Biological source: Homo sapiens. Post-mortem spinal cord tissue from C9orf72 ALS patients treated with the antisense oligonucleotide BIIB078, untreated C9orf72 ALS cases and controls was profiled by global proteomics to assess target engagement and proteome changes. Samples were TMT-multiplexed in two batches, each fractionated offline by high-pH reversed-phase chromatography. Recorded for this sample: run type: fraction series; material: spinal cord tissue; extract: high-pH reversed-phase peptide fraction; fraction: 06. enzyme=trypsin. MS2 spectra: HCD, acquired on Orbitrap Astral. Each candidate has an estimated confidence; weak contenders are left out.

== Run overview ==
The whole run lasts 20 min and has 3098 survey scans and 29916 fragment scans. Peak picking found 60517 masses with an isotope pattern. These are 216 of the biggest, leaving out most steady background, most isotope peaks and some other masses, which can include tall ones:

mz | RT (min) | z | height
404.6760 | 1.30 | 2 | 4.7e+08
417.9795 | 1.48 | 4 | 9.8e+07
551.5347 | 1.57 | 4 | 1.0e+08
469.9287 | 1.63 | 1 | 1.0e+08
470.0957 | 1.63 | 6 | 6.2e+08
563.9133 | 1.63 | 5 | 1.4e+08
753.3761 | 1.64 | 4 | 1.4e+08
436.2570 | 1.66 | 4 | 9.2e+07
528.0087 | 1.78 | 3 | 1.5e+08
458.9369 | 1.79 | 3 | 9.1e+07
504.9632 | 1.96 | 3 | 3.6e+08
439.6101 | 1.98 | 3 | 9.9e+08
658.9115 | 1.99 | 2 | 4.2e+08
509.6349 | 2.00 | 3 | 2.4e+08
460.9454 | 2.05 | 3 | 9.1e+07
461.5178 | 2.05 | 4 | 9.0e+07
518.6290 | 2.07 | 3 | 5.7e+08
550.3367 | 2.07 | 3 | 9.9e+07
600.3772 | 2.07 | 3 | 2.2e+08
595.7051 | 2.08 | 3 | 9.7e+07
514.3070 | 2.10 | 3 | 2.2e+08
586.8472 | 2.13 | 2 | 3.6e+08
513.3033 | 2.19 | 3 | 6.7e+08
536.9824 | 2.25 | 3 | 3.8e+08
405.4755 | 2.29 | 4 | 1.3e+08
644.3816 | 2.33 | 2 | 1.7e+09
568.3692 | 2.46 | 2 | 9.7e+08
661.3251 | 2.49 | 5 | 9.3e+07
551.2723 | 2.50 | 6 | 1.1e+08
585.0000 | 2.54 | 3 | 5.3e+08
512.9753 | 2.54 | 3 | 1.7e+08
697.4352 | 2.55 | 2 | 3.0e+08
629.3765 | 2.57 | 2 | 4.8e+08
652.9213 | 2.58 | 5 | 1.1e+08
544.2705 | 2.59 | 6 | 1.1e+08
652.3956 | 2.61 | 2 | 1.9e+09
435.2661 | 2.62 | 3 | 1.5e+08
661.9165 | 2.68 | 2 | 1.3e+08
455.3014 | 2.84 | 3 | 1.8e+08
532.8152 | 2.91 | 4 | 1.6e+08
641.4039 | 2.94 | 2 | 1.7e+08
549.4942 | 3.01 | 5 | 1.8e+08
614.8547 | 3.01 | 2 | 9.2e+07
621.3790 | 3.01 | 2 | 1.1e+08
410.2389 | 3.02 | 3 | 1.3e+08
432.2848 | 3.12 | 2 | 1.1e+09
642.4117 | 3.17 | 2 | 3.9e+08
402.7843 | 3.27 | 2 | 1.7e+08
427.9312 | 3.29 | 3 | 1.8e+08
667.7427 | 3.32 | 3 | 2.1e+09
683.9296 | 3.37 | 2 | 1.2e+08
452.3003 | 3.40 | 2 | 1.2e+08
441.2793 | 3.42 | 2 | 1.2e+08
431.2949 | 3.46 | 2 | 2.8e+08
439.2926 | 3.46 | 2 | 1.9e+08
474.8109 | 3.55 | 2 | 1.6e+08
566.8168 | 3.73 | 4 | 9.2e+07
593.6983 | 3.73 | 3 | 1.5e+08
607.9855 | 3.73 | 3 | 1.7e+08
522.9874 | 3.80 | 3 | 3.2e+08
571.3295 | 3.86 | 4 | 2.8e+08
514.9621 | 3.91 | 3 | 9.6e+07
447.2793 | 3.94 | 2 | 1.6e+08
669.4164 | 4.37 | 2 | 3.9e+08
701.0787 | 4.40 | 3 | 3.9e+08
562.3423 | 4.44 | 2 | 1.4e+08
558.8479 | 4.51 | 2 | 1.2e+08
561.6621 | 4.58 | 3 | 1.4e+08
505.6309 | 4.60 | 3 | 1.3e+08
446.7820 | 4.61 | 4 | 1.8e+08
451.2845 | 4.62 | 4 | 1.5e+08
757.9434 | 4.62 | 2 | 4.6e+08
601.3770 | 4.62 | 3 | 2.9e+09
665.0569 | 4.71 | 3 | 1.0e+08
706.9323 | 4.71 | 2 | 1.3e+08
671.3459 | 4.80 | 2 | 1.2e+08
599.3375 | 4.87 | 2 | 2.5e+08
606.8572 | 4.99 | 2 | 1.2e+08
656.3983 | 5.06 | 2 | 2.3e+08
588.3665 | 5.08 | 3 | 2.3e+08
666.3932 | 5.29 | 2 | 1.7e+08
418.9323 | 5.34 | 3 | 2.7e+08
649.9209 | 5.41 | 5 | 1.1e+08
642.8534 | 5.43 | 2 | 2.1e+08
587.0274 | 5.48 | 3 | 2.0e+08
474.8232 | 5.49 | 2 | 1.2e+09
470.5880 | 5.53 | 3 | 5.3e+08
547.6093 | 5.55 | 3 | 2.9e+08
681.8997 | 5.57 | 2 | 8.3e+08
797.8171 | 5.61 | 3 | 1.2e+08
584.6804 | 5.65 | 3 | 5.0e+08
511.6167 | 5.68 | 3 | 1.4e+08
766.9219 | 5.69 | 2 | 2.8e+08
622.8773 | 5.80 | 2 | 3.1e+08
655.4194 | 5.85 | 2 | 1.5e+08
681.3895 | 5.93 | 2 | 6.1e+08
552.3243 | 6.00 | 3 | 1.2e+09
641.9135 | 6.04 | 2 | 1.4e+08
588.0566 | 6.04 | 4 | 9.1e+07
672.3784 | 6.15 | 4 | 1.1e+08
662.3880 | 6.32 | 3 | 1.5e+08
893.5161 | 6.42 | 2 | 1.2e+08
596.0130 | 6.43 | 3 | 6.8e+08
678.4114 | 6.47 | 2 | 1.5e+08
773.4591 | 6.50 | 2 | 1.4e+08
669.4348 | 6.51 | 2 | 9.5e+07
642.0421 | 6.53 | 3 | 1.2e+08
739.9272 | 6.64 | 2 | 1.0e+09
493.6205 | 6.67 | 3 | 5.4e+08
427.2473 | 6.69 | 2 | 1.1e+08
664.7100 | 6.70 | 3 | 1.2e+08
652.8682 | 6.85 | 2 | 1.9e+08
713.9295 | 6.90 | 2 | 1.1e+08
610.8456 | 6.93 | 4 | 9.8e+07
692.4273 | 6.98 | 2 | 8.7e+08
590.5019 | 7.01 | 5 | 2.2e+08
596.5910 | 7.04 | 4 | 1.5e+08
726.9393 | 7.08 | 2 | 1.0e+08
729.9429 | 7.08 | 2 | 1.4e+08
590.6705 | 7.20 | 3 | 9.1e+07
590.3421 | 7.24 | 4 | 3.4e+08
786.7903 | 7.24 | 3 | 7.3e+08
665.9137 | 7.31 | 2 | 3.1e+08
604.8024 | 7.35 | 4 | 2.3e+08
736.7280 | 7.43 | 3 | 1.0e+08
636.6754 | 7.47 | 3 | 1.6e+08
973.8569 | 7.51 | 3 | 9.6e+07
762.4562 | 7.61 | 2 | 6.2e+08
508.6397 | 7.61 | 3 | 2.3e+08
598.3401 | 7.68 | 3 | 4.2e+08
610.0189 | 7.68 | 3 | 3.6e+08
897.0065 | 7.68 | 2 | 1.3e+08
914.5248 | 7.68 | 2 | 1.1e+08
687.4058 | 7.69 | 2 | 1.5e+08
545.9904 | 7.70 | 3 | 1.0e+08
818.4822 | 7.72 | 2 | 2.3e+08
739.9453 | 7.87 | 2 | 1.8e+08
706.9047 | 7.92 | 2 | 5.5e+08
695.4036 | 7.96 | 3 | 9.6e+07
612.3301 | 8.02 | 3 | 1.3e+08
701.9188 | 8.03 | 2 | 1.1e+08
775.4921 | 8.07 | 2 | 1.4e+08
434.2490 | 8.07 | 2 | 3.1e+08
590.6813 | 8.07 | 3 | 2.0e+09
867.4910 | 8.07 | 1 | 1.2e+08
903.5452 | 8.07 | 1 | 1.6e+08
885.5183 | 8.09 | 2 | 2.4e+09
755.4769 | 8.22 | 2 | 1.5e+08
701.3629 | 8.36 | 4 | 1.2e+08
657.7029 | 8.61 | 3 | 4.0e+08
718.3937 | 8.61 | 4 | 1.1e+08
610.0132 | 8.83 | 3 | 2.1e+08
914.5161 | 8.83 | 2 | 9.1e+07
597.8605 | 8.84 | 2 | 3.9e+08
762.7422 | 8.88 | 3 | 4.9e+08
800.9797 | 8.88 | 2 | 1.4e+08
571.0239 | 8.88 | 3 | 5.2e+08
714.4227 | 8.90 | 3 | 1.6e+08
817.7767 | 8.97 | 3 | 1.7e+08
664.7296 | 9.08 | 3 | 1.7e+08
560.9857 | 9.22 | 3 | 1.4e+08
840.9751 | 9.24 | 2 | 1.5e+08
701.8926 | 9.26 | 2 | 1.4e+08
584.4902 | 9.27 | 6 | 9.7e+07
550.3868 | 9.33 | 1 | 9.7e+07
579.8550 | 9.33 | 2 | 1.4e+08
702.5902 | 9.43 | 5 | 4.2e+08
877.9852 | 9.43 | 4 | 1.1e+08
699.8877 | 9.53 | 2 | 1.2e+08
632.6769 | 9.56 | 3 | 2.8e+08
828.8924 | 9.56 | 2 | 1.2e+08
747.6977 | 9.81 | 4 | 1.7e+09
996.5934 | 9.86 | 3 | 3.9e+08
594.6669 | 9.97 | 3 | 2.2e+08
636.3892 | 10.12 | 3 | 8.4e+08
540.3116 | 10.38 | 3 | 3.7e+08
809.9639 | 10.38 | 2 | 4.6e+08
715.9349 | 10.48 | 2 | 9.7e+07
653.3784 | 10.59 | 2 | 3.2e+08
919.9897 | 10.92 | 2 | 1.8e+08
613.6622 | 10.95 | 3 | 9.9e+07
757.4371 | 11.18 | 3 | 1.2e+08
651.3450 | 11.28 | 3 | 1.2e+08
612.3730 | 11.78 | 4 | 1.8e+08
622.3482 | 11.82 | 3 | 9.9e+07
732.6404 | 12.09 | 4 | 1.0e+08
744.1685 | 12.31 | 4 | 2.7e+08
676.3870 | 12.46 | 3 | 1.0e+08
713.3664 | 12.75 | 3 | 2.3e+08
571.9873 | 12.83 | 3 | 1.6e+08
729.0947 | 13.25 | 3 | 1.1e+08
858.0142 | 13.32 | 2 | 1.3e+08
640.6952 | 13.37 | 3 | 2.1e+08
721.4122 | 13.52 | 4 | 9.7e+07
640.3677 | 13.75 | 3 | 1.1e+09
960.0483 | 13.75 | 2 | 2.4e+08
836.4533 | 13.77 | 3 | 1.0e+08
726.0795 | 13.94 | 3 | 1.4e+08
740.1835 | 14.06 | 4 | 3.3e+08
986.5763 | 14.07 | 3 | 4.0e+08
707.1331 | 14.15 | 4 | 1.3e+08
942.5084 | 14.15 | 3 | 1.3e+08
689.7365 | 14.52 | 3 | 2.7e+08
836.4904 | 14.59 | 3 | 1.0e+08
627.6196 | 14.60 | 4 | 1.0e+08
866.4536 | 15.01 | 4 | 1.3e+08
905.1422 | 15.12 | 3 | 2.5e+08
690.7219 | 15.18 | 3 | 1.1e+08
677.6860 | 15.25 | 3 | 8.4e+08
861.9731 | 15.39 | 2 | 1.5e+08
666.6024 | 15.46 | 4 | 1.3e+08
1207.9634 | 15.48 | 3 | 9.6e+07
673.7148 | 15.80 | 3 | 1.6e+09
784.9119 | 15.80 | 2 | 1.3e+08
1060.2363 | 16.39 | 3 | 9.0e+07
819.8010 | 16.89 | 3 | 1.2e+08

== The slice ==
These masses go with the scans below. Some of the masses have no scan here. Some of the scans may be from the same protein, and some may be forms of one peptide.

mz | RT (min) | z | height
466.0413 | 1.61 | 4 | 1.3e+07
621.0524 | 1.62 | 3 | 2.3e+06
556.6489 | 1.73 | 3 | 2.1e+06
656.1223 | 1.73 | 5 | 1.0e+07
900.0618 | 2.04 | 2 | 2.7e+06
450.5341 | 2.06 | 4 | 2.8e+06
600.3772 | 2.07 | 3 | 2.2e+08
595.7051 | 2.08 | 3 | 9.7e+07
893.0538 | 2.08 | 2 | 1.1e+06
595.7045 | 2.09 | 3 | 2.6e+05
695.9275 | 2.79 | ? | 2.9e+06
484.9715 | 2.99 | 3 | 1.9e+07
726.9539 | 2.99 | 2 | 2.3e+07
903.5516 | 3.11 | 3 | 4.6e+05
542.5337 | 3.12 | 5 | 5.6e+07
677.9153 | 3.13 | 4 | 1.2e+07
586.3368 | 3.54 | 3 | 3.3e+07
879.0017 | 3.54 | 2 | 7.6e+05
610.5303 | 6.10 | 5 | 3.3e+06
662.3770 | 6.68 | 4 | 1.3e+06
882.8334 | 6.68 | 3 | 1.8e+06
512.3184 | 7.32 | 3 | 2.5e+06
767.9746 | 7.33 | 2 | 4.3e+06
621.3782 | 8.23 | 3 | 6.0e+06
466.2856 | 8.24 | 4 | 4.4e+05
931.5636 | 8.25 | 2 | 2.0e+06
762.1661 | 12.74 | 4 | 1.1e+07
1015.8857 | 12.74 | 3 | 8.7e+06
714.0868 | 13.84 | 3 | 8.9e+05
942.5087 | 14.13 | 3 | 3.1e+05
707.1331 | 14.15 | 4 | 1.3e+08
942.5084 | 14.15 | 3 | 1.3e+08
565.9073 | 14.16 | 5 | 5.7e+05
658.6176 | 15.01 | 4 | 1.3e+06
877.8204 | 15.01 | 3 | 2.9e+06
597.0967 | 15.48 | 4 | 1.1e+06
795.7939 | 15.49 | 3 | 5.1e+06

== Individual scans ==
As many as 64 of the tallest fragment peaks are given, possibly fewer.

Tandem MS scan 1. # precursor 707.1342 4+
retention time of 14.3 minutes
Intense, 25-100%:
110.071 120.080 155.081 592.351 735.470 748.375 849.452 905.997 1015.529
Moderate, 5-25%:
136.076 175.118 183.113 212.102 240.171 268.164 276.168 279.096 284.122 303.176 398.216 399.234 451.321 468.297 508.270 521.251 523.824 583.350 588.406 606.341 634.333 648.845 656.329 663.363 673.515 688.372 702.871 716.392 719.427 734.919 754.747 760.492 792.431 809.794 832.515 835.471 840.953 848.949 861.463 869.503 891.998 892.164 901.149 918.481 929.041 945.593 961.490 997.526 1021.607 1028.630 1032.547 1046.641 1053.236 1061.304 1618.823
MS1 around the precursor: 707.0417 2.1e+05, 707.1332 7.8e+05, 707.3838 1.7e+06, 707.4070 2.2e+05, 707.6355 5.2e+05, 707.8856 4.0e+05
Best candidate: (tmtpro)-VDSILLTHIGDDNLPGINSMLQR
Posterior probability: 0.99
Protein: Microtubule-associated protein 1B (MAP1B, P46821)
Fragment matches:
m/z 175.118: y1
m/z 303.176: y2
m/z 634.333: y5
m/z 748.375: y6
m/z 861.463: y7
m/z 918.481: y8
m/z 1015.529: y9
m/z 508.270: y9^2
m/z 606.341: b3
m/z 719.427: b4
m/z 832.515: b5
m/z 945.593: b6
m/z 1046.641: b7
m/z 592.351: b8^2
m/z 734.919: b11^2
m/z 792.431: b12^2
m/z 849.452: b13^2
m/z 905.997: b14^2
m/z 399.234: y3-17
m/z 1028.630: b7-18
m/z 583.350: b8-18^2
m/z 702.871: precursor-17^4
m/z 155.081: int(PG)
m/z 268.164: int(LPG)
m/z 110.071: immonium H

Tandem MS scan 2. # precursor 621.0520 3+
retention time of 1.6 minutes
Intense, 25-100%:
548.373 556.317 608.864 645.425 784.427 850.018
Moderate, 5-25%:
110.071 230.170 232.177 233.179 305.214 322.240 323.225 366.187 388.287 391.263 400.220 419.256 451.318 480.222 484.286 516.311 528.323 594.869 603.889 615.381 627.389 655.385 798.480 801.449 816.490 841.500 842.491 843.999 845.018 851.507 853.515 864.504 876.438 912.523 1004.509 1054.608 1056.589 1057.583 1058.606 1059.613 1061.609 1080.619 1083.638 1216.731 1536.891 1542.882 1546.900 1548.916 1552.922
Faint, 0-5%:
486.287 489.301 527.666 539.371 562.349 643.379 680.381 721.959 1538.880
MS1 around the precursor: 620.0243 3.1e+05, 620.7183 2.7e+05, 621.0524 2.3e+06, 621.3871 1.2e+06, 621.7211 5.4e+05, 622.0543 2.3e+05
Best candidate: (tmtpro)-NHVEK(tmtpro)PPK(tmtpro)
Posterior probability: 0.99
Protein: Microtubule-associated protein 1B (MAP1B, P46821)
Fragment matches:
m/z 451.318: y1
m/z 548.373: y2
m/z 645.425: y3
m/z 539.371: y4^2
m/z 603.889: y5^2
m/z 721.959: y7^2
m/z 419.256: b1
m/z 556.317: b2
m/z 655.385: b3
m/z 784.427: b4
m/z 1216.731: b5
m/z 608.864: b5^2
m/z 391.263: a1
m/z 528.323: a2
m/z 627.389: a3
m/z 615.381: precursor-17^3
m/z 562.349: int(EK(tmtpro))
m/z 798.480: int(HVEK(tmtpro))
m/z 110.071: immonium H
m/z 305.214: cleaved tag

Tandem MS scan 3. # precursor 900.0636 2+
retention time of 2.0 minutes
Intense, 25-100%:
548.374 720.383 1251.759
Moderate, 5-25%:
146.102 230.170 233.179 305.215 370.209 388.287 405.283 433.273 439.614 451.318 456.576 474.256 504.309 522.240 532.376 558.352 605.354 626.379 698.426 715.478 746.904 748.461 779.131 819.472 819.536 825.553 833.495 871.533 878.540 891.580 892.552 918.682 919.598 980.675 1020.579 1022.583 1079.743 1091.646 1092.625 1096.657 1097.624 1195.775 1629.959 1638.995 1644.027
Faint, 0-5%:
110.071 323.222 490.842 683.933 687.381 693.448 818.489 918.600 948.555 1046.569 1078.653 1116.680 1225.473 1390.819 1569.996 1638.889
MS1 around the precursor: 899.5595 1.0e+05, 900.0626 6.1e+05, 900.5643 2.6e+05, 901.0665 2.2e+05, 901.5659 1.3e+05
Best candidate: (tmtpro)-QATDVK(tmtpro)PK(tmtpro)
Posterior probability: 0.99
Protein: Microtubule-associated protein 1B (MAP1B, P46821)
Fragment matches:
m/z 451.318: y1
m/z 548.374: y2
m/z 980.675: y3
m/z 1079.743: y4
m/z 683.933: y7^2
m/z 433.273: b1
m/z 504.309: b2
m/z 605.354: b3
m/z 720.383: b4
m/z 1251.759: b6
m/z 626.379: b6^2
m/z 405.283: a1
m/z 532.376: int(VK(tmtpro))
m/z 305.215: cleaved tag

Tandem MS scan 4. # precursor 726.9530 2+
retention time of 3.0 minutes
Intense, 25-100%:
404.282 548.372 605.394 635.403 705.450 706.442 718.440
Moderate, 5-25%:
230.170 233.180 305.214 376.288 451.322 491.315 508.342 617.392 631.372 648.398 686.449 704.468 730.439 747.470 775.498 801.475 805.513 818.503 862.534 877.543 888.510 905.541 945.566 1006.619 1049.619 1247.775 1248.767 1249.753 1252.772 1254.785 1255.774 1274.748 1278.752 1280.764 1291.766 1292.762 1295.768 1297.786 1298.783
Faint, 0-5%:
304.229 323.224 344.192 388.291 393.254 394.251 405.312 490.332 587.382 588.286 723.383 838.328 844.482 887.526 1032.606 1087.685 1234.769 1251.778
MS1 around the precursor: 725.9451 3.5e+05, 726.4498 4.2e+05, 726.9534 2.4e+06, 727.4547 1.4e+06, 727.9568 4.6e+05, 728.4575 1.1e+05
Best candidate: (tmtpro)-VSR(cit)VASPK(tmtpro)
Posterior probability: 0.90
Protein: Microtubule-associated protein 1B (MAP1B, P46821)
Fragment matches:
m/z 451.322: y1
m/z 548.372: y2
m/z 635.403: y3
m/z 706.442: y4
m/z 805.513: y5
m/z 1049.619: y7
m/z 404.282: b1
m/z 491.315: b2
m/z 648.398: b3
m/z 747.470: b4
m/z 818.503: b5
m/z 905.541: b6
m/z 617.392: y3-18
m/z 394.251: y5-18^2
m/z 945.566: y6-17
m/z 1032.606: y7-17
m/z 631.372: b3-17
m/z 730.439: b4-17
m/z 801.475: b5-17
m/z 887.526: b6-18
m/z 888.510: b6-17
m/z 376.288: a1
m/z 877.543: a6
m/z 718.440: precursor-17^2
m/z 344.192: int(SR(cit)V)
m/z 305.214: cleaved tag

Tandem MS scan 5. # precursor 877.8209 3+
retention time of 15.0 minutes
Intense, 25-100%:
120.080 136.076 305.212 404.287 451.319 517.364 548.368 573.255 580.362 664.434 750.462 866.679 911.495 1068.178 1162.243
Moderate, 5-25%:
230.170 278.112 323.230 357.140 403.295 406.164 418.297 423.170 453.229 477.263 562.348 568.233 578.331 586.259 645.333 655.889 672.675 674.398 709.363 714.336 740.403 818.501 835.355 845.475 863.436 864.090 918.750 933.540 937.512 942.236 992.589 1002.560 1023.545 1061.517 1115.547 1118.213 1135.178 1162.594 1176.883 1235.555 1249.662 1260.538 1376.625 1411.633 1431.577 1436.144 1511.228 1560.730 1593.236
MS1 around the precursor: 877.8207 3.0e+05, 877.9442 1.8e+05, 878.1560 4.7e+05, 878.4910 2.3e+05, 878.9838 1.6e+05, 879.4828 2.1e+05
Best candidate: (tmtpro)-VLFPGN(deam)STQYNILEGLEK(tmtpro)
Posterior probability: 0.95
Protein: Microtubule-associated protein 1B (MAP1B, P46821)
Fragment matches:
m/z 451.319: y1
m/z 580.362: y2
m/z 750.462: y4
m/z 992.589: y6
m/z 404.287: b1
m/z 517.364: b2
m/z 664.434: b3
m/z 818.501: b5
m/z 933.540: b6
m/z 1249.662: b9
m/z 562.348: y2-18
m/z 1002.560: b7-18
m/z 357.140: int(PGN(deam)S)
m/z 120.080: immonium F
m/z 136.076: immonium Y
m/z 305.212: cleaved tag

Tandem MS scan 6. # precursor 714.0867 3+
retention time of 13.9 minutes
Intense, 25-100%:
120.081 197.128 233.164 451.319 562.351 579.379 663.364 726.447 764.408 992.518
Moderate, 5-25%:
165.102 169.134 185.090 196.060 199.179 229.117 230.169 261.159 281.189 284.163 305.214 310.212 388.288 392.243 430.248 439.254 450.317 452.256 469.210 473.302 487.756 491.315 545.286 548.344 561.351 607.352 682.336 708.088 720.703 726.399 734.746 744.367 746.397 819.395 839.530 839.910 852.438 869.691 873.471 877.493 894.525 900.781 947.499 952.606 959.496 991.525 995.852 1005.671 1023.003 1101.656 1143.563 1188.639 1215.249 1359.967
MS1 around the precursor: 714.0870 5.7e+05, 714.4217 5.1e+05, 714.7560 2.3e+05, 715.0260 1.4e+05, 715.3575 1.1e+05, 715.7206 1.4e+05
Best candidate: (tmtpro)-SVGN(deam)TIDPVILFQK(tmtpro)
Posterior probability: 0.99
Protein: Microtubule-associated protein 1B (MAP1B, P46821)
Fragment matches:
m/z 451.319: y1
m/z 579.379: y2
m/z 726.447: y3
m/z 839.530: y4
m/z 952.606: y5
m/z 392.243: b1
m/z 491.315: b2
m/z 548.344: b3
m/z 663.364: b4
m/z 764.408: b5
m/z 877.493: b6
m/z 992.518: b7
m/z 1188.639: b9
m/z 562.351: y2-17
m/z 473.302: b2-18
m/z 746.397: b5-18
m/z 708.088: precursor-18^3
m/z 169.134: int(PV-28)
m/z 197.128: int(PV)
m/z 229.117: int(ID)
m/z 233.164: int(LF-28)
m/z 261.159: int(LF)
m/z 310.212: int(PVI)
m/z 120.081: immonium F
m/z 305.214: cleaved tag

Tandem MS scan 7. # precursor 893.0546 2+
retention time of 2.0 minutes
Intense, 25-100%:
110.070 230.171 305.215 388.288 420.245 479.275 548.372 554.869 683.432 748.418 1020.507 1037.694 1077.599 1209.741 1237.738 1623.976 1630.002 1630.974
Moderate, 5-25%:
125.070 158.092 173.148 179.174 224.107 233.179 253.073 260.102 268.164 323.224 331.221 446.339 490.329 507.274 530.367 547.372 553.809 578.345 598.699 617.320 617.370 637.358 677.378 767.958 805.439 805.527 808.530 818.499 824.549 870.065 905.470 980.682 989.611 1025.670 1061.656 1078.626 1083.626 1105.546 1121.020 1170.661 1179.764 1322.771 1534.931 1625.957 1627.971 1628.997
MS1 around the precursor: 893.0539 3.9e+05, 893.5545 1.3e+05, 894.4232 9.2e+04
Best candidate: (tmtpro)-DSVAAGK(tmtpro)PK(tmtpro)
Posterior probability: 0.99
Protein: Microtubule-associated protein 1B (MAP1B, P46821)
Fragment matches:
m/z 548.372: y2
m/z 980.682: y3
m/z 1037.694: y4
m/z 554.869: y5^2
m/z 1179.764: y6
m/z 683.432: y8^2
m/z 420.245: b1
m/z 507.274: b2
m/z 677.378: b4
m/z 748.418: b5
m/z 805.439: b6
m/z 1237.738: b7
m/z 479.275: a2
m/z 578.345: a3
m/z 1209.741: a7
m/z 305.215: cleaved tag

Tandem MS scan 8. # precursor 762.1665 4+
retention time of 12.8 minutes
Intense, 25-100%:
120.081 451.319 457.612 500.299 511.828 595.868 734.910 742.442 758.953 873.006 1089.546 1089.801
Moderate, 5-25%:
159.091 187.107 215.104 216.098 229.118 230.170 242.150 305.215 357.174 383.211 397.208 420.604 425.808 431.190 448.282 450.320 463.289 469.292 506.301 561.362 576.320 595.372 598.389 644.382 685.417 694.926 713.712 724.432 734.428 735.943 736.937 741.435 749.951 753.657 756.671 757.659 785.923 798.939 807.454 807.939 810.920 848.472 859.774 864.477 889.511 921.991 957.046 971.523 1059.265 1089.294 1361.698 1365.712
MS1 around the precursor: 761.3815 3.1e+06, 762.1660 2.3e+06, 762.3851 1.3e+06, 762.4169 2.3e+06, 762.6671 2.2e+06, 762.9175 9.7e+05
Best candidate: (tmtpro)-K(tmtpro)LGDVS(ph)PTQIDVSQFGSFK(tmtpro)
Posterior probability: 0.98
Protein: Microtubule-associated protein 1B (MAP1B, P46821)
Fragment matches:
m/z 451.319: y1
m/z 598.389: y2
m/z 685.417: y3
m/z 742.442: y4
m/z 889.511: y5
m/z 425.808: b2^2
m/z 511.828: b4^2
m/z 561.362: b5^2
m/z 807.939: b9^2
m/z 864.477: b10^2
m/z 921.991: b11^2
m/z 971.523: b12^2
m/z 724.432: y4-18
m/z 595.868: b6-98^2
m/z 694.926: b8-98^2
m/z 734.910: b8-18^2
m/z 758.953: b9-98^2
m/z 798.939: b9-18^2
m/z 873.006: b11-98^2
m/z 757.659: precursor-18^4
m/z 187.107: int(VS)
m/z 215.104: int(DV)
m/z 216.098: int(SQ)
m/z 229.118: int(ID)
m/z 242.150: int(QI)
m/z 357.174: int(QID)
m/z 120.081: immonium F
m/z 305.215: cleaved tag

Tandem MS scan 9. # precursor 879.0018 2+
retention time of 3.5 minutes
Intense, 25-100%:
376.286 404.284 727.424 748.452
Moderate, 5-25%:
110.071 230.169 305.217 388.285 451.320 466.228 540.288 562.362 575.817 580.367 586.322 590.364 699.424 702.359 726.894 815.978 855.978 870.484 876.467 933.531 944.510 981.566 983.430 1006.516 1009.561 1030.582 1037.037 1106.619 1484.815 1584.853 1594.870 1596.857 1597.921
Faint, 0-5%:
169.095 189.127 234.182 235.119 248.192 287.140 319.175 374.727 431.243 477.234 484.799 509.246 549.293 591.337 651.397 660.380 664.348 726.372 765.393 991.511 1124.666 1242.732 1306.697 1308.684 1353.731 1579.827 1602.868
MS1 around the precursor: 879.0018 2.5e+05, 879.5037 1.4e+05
Best candidate: (tmtpro)-VWHPANPAEK(tmtpro)
Posterior probability: 0.99
Protein: Microtubule-associated protein 1B (MAP1B, P46821)
Fragment matches:
m/z 451.320: y1
m/z 580.367: y2
m/z 651.397: y3
m/z 748.452: y4
m/z 933.531: y6
m/z 1030.582: y7
m/z 1353.731: y9
m/z 404.284: b1
m/z 590.364: b2
m/z 727.424: b3
m/z 1009.561: b6
m/z 1106.619: b7
m/z 1306.697: b9
m/z 575.817: y8-17^2
m/z 376.286: a1
m/z 562.362: a2
m/z 699.424: a3
m/z 981.566: a6
m/z 870.484: precursor-17^2
m/z 235.119: int(HP)
m/z 110.071: immonium H
m/z 305.217: cleaved tag

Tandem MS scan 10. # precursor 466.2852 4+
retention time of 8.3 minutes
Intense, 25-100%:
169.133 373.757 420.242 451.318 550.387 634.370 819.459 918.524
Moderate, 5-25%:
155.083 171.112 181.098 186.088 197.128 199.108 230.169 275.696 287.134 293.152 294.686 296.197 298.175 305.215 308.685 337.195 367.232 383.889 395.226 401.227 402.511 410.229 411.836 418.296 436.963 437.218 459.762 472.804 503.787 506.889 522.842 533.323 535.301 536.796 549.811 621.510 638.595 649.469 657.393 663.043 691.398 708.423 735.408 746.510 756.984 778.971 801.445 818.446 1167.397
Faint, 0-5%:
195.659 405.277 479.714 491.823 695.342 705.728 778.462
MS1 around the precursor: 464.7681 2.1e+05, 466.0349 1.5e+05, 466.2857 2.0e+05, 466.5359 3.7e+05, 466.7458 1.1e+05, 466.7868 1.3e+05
Best candidate: (tmtpro)-DLTGQVPTPVVK(tmtpro)
Posterior probability: 0.99
Protein: Microtubule-associated protein 1B (MAP1B, P46821)
Fragment matches:
m/z 451.318: y1
m/z 550.387: y2
m/z 275.696: y2^2
m/z 649.469: y3
m/z 746.510: y4
m/z 373.757: y4^2
m/z 472.804: y6^2
m/z 420.242: b1
m/z 533.323: b2
m/z 634.370: b3
m/z 691.398: b4
m/z 819.459: b5
m/z 918.524: b6
m/z 801.445: b5-18
m/z 169.133: int(VP-28)
m/z 171.112: int(PT-28)
m/z 181.098: int(PT-18)
m/z 186.088: int(GQ)
m/z 197.128: int(VP)
m/z 199.108: int(PT)
m/z 287.134: int(TGQ)
m/z 296.197: int(PVV)
m/z 298.175: int(VPT)
m/z 395.226: int(VPTP)
m/z 305.215: cleaved tag

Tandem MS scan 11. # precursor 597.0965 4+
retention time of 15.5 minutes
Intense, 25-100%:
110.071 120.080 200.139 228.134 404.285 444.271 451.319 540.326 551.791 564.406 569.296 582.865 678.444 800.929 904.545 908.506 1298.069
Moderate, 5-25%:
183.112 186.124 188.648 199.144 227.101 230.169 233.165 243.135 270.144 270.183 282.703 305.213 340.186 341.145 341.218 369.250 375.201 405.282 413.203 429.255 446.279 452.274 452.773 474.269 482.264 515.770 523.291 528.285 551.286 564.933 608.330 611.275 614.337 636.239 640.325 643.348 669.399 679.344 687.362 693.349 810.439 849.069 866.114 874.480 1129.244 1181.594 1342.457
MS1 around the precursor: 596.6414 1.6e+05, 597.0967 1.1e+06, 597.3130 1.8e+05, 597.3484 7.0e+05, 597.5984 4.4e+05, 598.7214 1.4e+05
Best candidate: NLISPDLGVVFLNVPENLK(tmtpro)
Posterior probability: 0.90
Protein: Microtubule-associated protein 1B (MAP1B, P46821)
Fragment matches:
m/z 451.319: y1
m/z 564.406: y2
m/z 282.703: y2^2
m/z 678.444: y3
m/z 904.545: y5
m/z 452.773: y5^2
m/z 228.134: b2
m/z 341.218: b3
m/z 640.325: b6
m/z 810.439: b8
m/z 200.139: a2
m/z 270.183: int(LGV)
m/z 341.145: int(PEN)
m/z 369.250: int(LGVV)
m/z 375.201: int(FLN)
m/z 413.203: int(ISPD)
m/z 474.269: int(VFLN)
m/z 120.080: immonium F
m/z 305.213: cleaved tag

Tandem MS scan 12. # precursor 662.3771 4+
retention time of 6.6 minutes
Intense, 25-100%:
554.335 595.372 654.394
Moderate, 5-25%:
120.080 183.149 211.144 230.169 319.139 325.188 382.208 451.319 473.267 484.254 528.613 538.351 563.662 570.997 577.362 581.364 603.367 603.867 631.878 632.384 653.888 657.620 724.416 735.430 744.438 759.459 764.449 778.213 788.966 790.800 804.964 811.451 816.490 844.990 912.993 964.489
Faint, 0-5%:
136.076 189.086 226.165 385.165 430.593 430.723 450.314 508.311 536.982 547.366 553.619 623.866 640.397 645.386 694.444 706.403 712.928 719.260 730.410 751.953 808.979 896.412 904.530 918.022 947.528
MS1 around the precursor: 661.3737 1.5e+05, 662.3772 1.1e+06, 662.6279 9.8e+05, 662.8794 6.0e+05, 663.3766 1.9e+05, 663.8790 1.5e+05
Best candidate: (tmtpro)-SK(tmtpro)PADVTPLNGFSEGSK(tmtpro)
Posterior probability: 0.99
Protein: Microtubule-associated protein 1B (MAP1B, P46821)
Fragment matches:
m/z 451.319: y1
m/z 226.165: y1^2
m/z 538.351: y2
m/z 595.372: y3
m/z 724.416: y4
m/z 811.451: y5
m/z 554.335: b5^2
m/z 603.867: b6^2
m/z 654.394: b7^2
m/z 759.459: b9^2
m/z 816.490: b10^2
m/z 844.990: b11^2
m/z 577.362: y3-18
m/z 706.403: y4-18
m/z 645.386: b7-18^2
m/z 183.149: int(PL-28)
m/z 211.144: int(PL)
m/z 319.139: int(NGF)
m/z 325.188: int(PLN)
m/z 382.208: int(PLNG)
m/z 120.080: immonium F

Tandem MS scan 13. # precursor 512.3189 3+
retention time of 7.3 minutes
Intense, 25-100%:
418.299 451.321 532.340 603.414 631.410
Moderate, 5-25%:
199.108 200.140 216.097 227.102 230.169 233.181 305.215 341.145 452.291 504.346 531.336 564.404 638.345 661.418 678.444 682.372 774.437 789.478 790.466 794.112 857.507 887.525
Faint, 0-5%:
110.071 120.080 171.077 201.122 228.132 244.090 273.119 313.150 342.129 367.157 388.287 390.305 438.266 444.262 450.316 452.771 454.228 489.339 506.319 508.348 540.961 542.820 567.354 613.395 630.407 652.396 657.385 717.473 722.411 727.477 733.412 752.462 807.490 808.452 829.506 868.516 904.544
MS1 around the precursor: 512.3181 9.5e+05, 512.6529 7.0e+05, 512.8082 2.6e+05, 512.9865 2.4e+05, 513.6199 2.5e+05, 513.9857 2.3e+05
Compared with scan 11, the neutral mass is about 850.42 Da lighter. The peaks in common include that scan's y1, y2, y3, y5 and y5^2.
Best candidate: (tmtpro)-LNVPENLK(tmtpro)
Posterior probability: 0.99
Protein: Microtubule-associated protein 1B (MAP1B, P46821)
Fragment matches:
m/z 451.321: y1
m/z 564.404: y2
m/z 678.444: y3
m/z 807.490: y4
m/z 904.544: y5
m/z 452.771: y5^2
m/z 418.299: b1
m/z 532.340: b2
m/z 631.410: b3
m/z 857.507: b5
m/z 661.418: y3-17
m/z 789.478: y4-18
m/z 790.466: y4-17
m/z 887.525: y5-17
m/z 444.262: y5-17^2
m/z 613.395: b3-18
m/z 390.305: a1
m/z 504.346: a2
m/z 603.414: a3
m/z 829.506: a5
m/z 506.319: precursor-18^3
m/z 199.108: int(PE-28)
m/z 200.140: int(NL-28)
m/z 216.097: int(EN-28)
m/z 227.102: int(PE)
m/z 228.132: int(NL)
m/z 244.090: int(EN)
m/z 341.145: int(PEN)
m/z 454.228: int(PENL)
m/z 305.215: cleaved tag

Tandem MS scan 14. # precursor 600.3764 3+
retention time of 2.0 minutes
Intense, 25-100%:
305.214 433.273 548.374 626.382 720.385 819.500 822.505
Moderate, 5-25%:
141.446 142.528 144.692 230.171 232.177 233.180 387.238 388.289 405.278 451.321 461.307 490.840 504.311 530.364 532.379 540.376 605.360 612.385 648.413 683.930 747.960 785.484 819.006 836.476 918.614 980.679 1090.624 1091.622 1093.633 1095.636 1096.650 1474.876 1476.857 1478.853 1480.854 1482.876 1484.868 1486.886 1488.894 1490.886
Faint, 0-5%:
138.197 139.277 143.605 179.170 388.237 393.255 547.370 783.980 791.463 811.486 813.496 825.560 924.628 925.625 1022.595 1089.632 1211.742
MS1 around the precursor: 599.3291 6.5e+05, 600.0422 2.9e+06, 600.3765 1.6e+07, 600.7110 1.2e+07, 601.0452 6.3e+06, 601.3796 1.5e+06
Same neutral mass as scan 3, in a different charge state and at about the same time. Recurring here: that scan's b2, b3, b4, b6^2, y1, y2, y3 and y7^2.
Best candidate: (tmtpro)-QATDVK(tmtpro)PK(tmtpro)
Posterior probability: 0.99
Protein: Microtubule-associated protein 1B (MAP1B, P46821)
Fragment matches:
m/z 451.321: y1
m/z 548.374: y2
m/z 980.679: y3
m/z 490.840: y3^2
m/z 540.376: y4^2
m/z 648.413: y6^2
m/z 683.930: y7^2
m/z 433.273: b1
m/z 504.311: b2
m/z 605.360: b3
m/z 720.385: b4
m/z 626.382: b6^2
m/z 530.364: y2-18
m/z 405.278: a1
m/z 305.214: cleaved tag

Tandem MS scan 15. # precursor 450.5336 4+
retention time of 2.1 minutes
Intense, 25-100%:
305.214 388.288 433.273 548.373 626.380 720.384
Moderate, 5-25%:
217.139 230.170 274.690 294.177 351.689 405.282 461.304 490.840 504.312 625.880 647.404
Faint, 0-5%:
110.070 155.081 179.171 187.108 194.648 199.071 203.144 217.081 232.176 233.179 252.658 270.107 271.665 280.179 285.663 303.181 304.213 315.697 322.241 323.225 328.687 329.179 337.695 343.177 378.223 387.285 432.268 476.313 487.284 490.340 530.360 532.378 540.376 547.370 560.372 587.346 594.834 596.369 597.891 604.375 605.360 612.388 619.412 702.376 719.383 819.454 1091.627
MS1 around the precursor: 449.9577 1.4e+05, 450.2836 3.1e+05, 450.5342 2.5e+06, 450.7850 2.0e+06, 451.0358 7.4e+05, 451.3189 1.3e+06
Same neutral mass as scan 14, in a different charge state and at about the same time. The peaks in common include that scan's b1, b2, b3, b4, b6^2, y2, y3^2 and y4^2.
Best candidate: (tmtpro)-QATDVK(tmtpro)PK(tmtpro)
Posterior probability: 0.99
Protein: Microtubule-associated protein 1B (MAP1B, P46821)
Fragment matches:
m/z 548.373: y2
m/z 274.690: y2^2
m/z 490.840: y3^2
m/z 540.376: y4^2
m/z 597.891: y5^2
m/z 433.273: b1
m/z 504.312: b2
m/z 605.360: b3
m/z 720.384: b4
m/z 819.454: b5
m/z 626.380: b6^2
m/z 530.360: y2-18
m/z 487.284: b2-17
m/z 587.346: b3-18
m/z 702.376: b4-18
m/z 405.282: a1
m/z 476.313: a2
m/z 199.071: int(TD-18)
m/z 217.081: int(TD)
m/z 532.378: int(VK(tmtpro))
m/z 647.404: int(DVK(tmtpro))
m/z 305.214: cleaved tag

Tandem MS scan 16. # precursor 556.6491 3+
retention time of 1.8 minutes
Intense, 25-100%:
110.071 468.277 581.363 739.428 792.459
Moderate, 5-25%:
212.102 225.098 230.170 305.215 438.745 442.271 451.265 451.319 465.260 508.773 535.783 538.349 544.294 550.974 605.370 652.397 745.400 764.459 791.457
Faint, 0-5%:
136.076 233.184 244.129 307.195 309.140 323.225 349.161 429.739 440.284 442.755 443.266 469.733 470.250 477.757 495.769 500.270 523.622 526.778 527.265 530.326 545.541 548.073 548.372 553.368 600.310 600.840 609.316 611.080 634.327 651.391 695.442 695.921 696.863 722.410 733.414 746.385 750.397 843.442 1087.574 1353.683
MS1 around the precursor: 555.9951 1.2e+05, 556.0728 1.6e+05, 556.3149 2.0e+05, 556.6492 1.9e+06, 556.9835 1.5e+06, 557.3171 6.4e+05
Best candidate: (tmtpro)-YIPNHSNSK(tmtpro)
Posterior probability: 0.99
Protein: Microtubule-associated protein 1B (MAP1B, P46821)
Fragment matches:
m/z 451.319: y1
m/z 538.349: y2
m/z 652.397: y3
m/z 739.428: y4
m/z 438.745: y5^2
m/z 495.769: y6^2
m/z 1087.574: y7
m/z 544.294: y7^2
m/z 600.840: y8^2
m/z 468.277: b1
m/z 581.363: b2
m/z 792.459: b4
m/z 465.260: b5^2
m/z 508.773: b6^2
m/z 609.316: b8^2
m/z 722.410: y4-17
m/z 429.739: y5-18^2
m/z 535.783: y7-17^2
m/z 500.270: b6-17^2
m/z 600.310: b8-18^2
m/z 440.284: a1
m/z 553.368: a2
m/z 764.459: a4
m/z 550.974: precursor-17^3
m/z 212.102: int(PN)
m/z 225.098: int(HS)
m/z 349.161: int(PNH)
m/z 110.071: immonium H
m/z 136.076: immonium Y
m/z 305.215: cleaved tag

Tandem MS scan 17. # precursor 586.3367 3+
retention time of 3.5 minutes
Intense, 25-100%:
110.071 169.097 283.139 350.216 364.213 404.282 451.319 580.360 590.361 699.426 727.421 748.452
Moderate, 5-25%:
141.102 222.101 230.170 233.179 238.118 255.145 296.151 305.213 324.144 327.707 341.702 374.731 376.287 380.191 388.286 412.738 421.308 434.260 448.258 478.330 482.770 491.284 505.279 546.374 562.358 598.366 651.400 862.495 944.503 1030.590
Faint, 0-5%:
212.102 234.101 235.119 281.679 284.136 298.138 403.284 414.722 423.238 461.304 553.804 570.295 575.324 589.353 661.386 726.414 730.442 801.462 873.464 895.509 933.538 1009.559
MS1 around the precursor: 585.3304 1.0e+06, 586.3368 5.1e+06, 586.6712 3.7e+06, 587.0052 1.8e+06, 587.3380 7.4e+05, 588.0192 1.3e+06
The same neutral mass as scan 9, at another charge and at about the same time. Shared peaks include scan 9's b3, b6, y1, y2, y3, y4, y6 and y7.
Best candidate: (tmtpro)-VWHPANPAEK(tmtpro)
Posterior probability: 0.99
Protein: Microtubule-associated protein 1B (MAP1B, P46821)
Fragment matches:
m/z 451.319: y1
m/z 580.360: y2
m/z 651.400: y3
m/z 748.452: y4
m/z 374.731: y4^2
m/z 862.495: y5
m/z 933.538: y6
m/z 1030.590: y7
m/z 404.282: b1
m/z 590.361: b2
m/z 727.421: b3
m/z 364.213: b3^2
m/z 412.738: b4^2
m/z 895.509: b5
m/z 448.258: b5^2
m/z 1009.559: b6
m/z 505.279: b6^2
m/z 553.804: b7^2
m/z 281.679: y2-18^2
m/z 730.442: y4-18
m/z 423.238: y5-17^2
m/z 575.324: y8-18^2
m/z 376.287: a1
m/z 699.426: a3
m/z 141.102: int(PA-28)
m/z 169.097: int(PA)
m/z 212.102: int(NP)
m/z 235.119: int(HP)
m/z 283.139: int(PAN)
m/z 296.151: int(WH-28)
m/z 298.138: int(PAE)
m/z 324.144: int(WH)
m/z 380.191: int(PANP)
m/z 110.071: immonium H
m/z 305.213: cleaved tag

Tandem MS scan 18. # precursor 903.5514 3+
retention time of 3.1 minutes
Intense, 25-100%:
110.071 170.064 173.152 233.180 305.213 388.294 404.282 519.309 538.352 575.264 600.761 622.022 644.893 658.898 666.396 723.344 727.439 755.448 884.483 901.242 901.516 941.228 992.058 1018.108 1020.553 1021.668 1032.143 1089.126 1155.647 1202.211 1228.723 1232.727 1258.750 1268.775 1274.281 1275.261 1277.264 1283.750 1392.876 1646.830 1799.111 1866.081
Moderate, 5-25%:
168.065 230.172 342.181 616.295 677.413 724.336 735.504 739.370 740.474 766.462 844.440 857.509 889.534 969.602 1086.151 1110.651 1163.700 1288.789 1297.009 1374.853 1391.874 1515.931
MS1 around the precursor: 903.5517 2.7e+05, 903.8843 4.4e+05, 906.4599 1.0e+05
Best candidate: (tmtpro)-VN(deam)HVEK(tmtpro)PPK(tmtpro)VESK(tmtpro)
Posterior probability: 0.99
Protein: Microtubule-associated protein 1B (MAP1B, P46821)
Fragment matches:
m/z 538.352: y2
m/z 766.462: y4
m/z 1392.876: y7
m/z 404.282: b1
m/z 519.309: b2
m/z 884.483: b5
m/z 658.898: b6^2
m/z 1086.151: b11^2
m/z 1374.853: y7-18
m/z 110.071: immonium H
m/z 305.213: cleaved tag

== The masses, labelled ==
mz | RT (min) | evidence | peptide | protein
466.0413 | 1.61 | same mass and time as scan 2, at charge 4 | (tmtpro)-NHVEK(tmtpro)PPK(tmtpro) | MAP1B
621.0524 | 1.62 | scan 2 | (tmtpro)-NHVEK(tmtpro)PPK(tmtpro) | MAP1B
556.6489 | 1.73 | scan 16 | (tmtpro)-YIPNHSNSK(tmtpro) | MAP1B
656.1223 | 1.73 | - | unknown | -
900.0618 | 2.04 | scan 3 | (tmtpro)-QATDVK(tmtpro)PK(tmtpro) | MAP1B
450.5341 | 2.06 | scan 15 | (tmtpro)-QATDVK(tmtpro)PK(tmtpro) | MAP1B
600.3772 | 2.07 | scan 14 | (tmtpro)-QATDVK(tmtpro)PK(tmtpro) | MAP1B
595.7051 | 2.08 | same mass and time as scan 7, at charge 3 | (tmtpro)-DSVAAGK(tmtpro)PK(tmtpro) | MAP1B
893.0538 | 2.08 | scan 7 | (tmtpro)-DSVAAGK(tmtpro)PK(tmtpro) | MAP1B
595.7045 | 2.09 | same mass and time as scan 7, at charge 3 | (tmtpro)-DSVAAGK(tmtpro)PK(tmtpro) | MAP1B
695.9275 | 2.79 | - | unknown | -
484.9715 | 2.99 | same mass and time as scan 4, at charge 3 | (tmtpro)-VSR(cit)VASPK(tmtpro) | MAP1B
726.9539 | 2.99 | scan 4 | (tmtpro)-VSR(cit)VASPK(tmtpro) | MAP1B
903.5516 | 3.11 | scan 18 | (tmtpro)-VN(deam)HVEK(tmtpro)PPK(tmtpro)VESK(tmtpro) | MAP1B
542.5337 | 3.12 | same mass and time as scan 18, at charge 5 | (tmtpro)-VN(deam)HVEK(tmtpro)PPK(tmtpro)VESK(tmtpro) | MAP1B
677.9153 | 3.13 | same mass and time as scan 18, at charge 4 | (tmtpro)-VN(deam)HVEK(tmtpro)PPK(tmtpro)VESK(tmtpro) | MAP1B
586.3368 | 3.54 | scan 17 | (tmtpro)-VWHPANPAEK(tmtpro) | MAP1B
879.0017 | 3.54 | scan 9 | (tmtpro)-VWHPANPAEK(tmtpro) | MAP1B
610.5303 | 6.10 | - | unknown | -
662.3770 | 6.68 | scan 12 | (tmtpro)-SK(tmtpro)PADVTPLNGFSEGSK(tmtpro) | MAP1B
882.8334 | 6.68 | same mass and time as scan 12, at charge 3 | (tmtpro)-SK(tmtpro)PADVTPLNGFSEGSK(tmtpro) | MAP1B
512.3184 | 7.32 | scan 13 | (tmtpro)-LNVPENLK(tmtpro) | MAP1B
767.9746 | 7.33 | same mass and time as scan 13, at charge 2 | (tmtpro)-LNVPENLK(tmtpro) | MAP1B
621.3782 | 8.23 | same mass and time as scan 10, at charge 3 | (tmtpro)-DLTGQVPTPVVK(tmtpro) | MAP1B
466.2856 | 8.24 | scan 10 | (tmtpro)-DLTGQVPTPVVK(tmtpro) | MAP1B
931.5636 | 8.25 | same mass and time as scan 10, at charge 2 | (tmtpro)-DLTGQVPTPVVK(tmtpro) | MAP1B
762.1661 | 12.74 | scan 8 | (tmtpro)-K(tmtpro)LGDVS(ph)PTQIDVSQFGSFK(tmtpro) | MAP1B
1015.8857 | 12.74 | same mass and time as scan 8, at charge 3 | (tmtpro)-K(tmtpro)LGDVS(ph)PTQIDVSQFGSFK(tmtpro) | MAP1B
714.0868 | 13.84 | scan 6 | (tmtpro)-SVGN(deam)TIDPVILFQK(tmtpro) | MAP1B
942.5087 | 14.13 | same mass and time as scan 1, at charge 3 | (tmtpro)-VDSILLTHIGDDNLPGINSMLQR | MAP1B
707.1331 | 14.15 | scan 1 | (tmtpro)-VDSILLTHIGDDNLPGINSMLQR | MAP1B
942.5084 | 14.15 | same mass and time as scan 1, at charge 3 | (tmtpro)-VDSILLTHIGDDNLPGINSMLQR | MAP1B
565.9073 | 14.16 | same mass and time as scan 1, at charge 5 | (tmtpro)-VDSILLTHIGDDNLPGINSMLQR | MAP1B
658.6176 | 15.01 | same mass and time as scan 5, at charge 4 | (tmtpro)-VLFPGN(deam)STQYNILEGLEK(tmtpro) | MAP1B
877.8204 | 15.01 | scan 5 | (tmtpro)-VLFPGN(deam)STQYNILEGLEK(tmtpro) | MAP1B
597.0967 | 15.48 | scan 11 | NLISPDLGVVFLNVPENLK(tmtpro) | MAP1B
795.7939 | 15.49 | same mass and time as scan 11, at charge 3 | NLISPDLGVVFLNVPENLK(tmtpro) | MAP1B

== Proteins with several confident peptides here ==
- Scans 1, 2, 3, 4, 5, 6, 7, 8, 9, 10, 11, 12, 13, 14, 15, 16, 17 and 18: 15 peptides of Microtubule-associated protein 1B (MAP1B, P46821). These scans cover residues 304-326, 348-366, 401-414, 474-483, 487-504, 520-531, 571-583, 624-631, 769-777, 1175-1191, 1496-1514, 2284-2291 and 2362-2370 of its 2468 residues.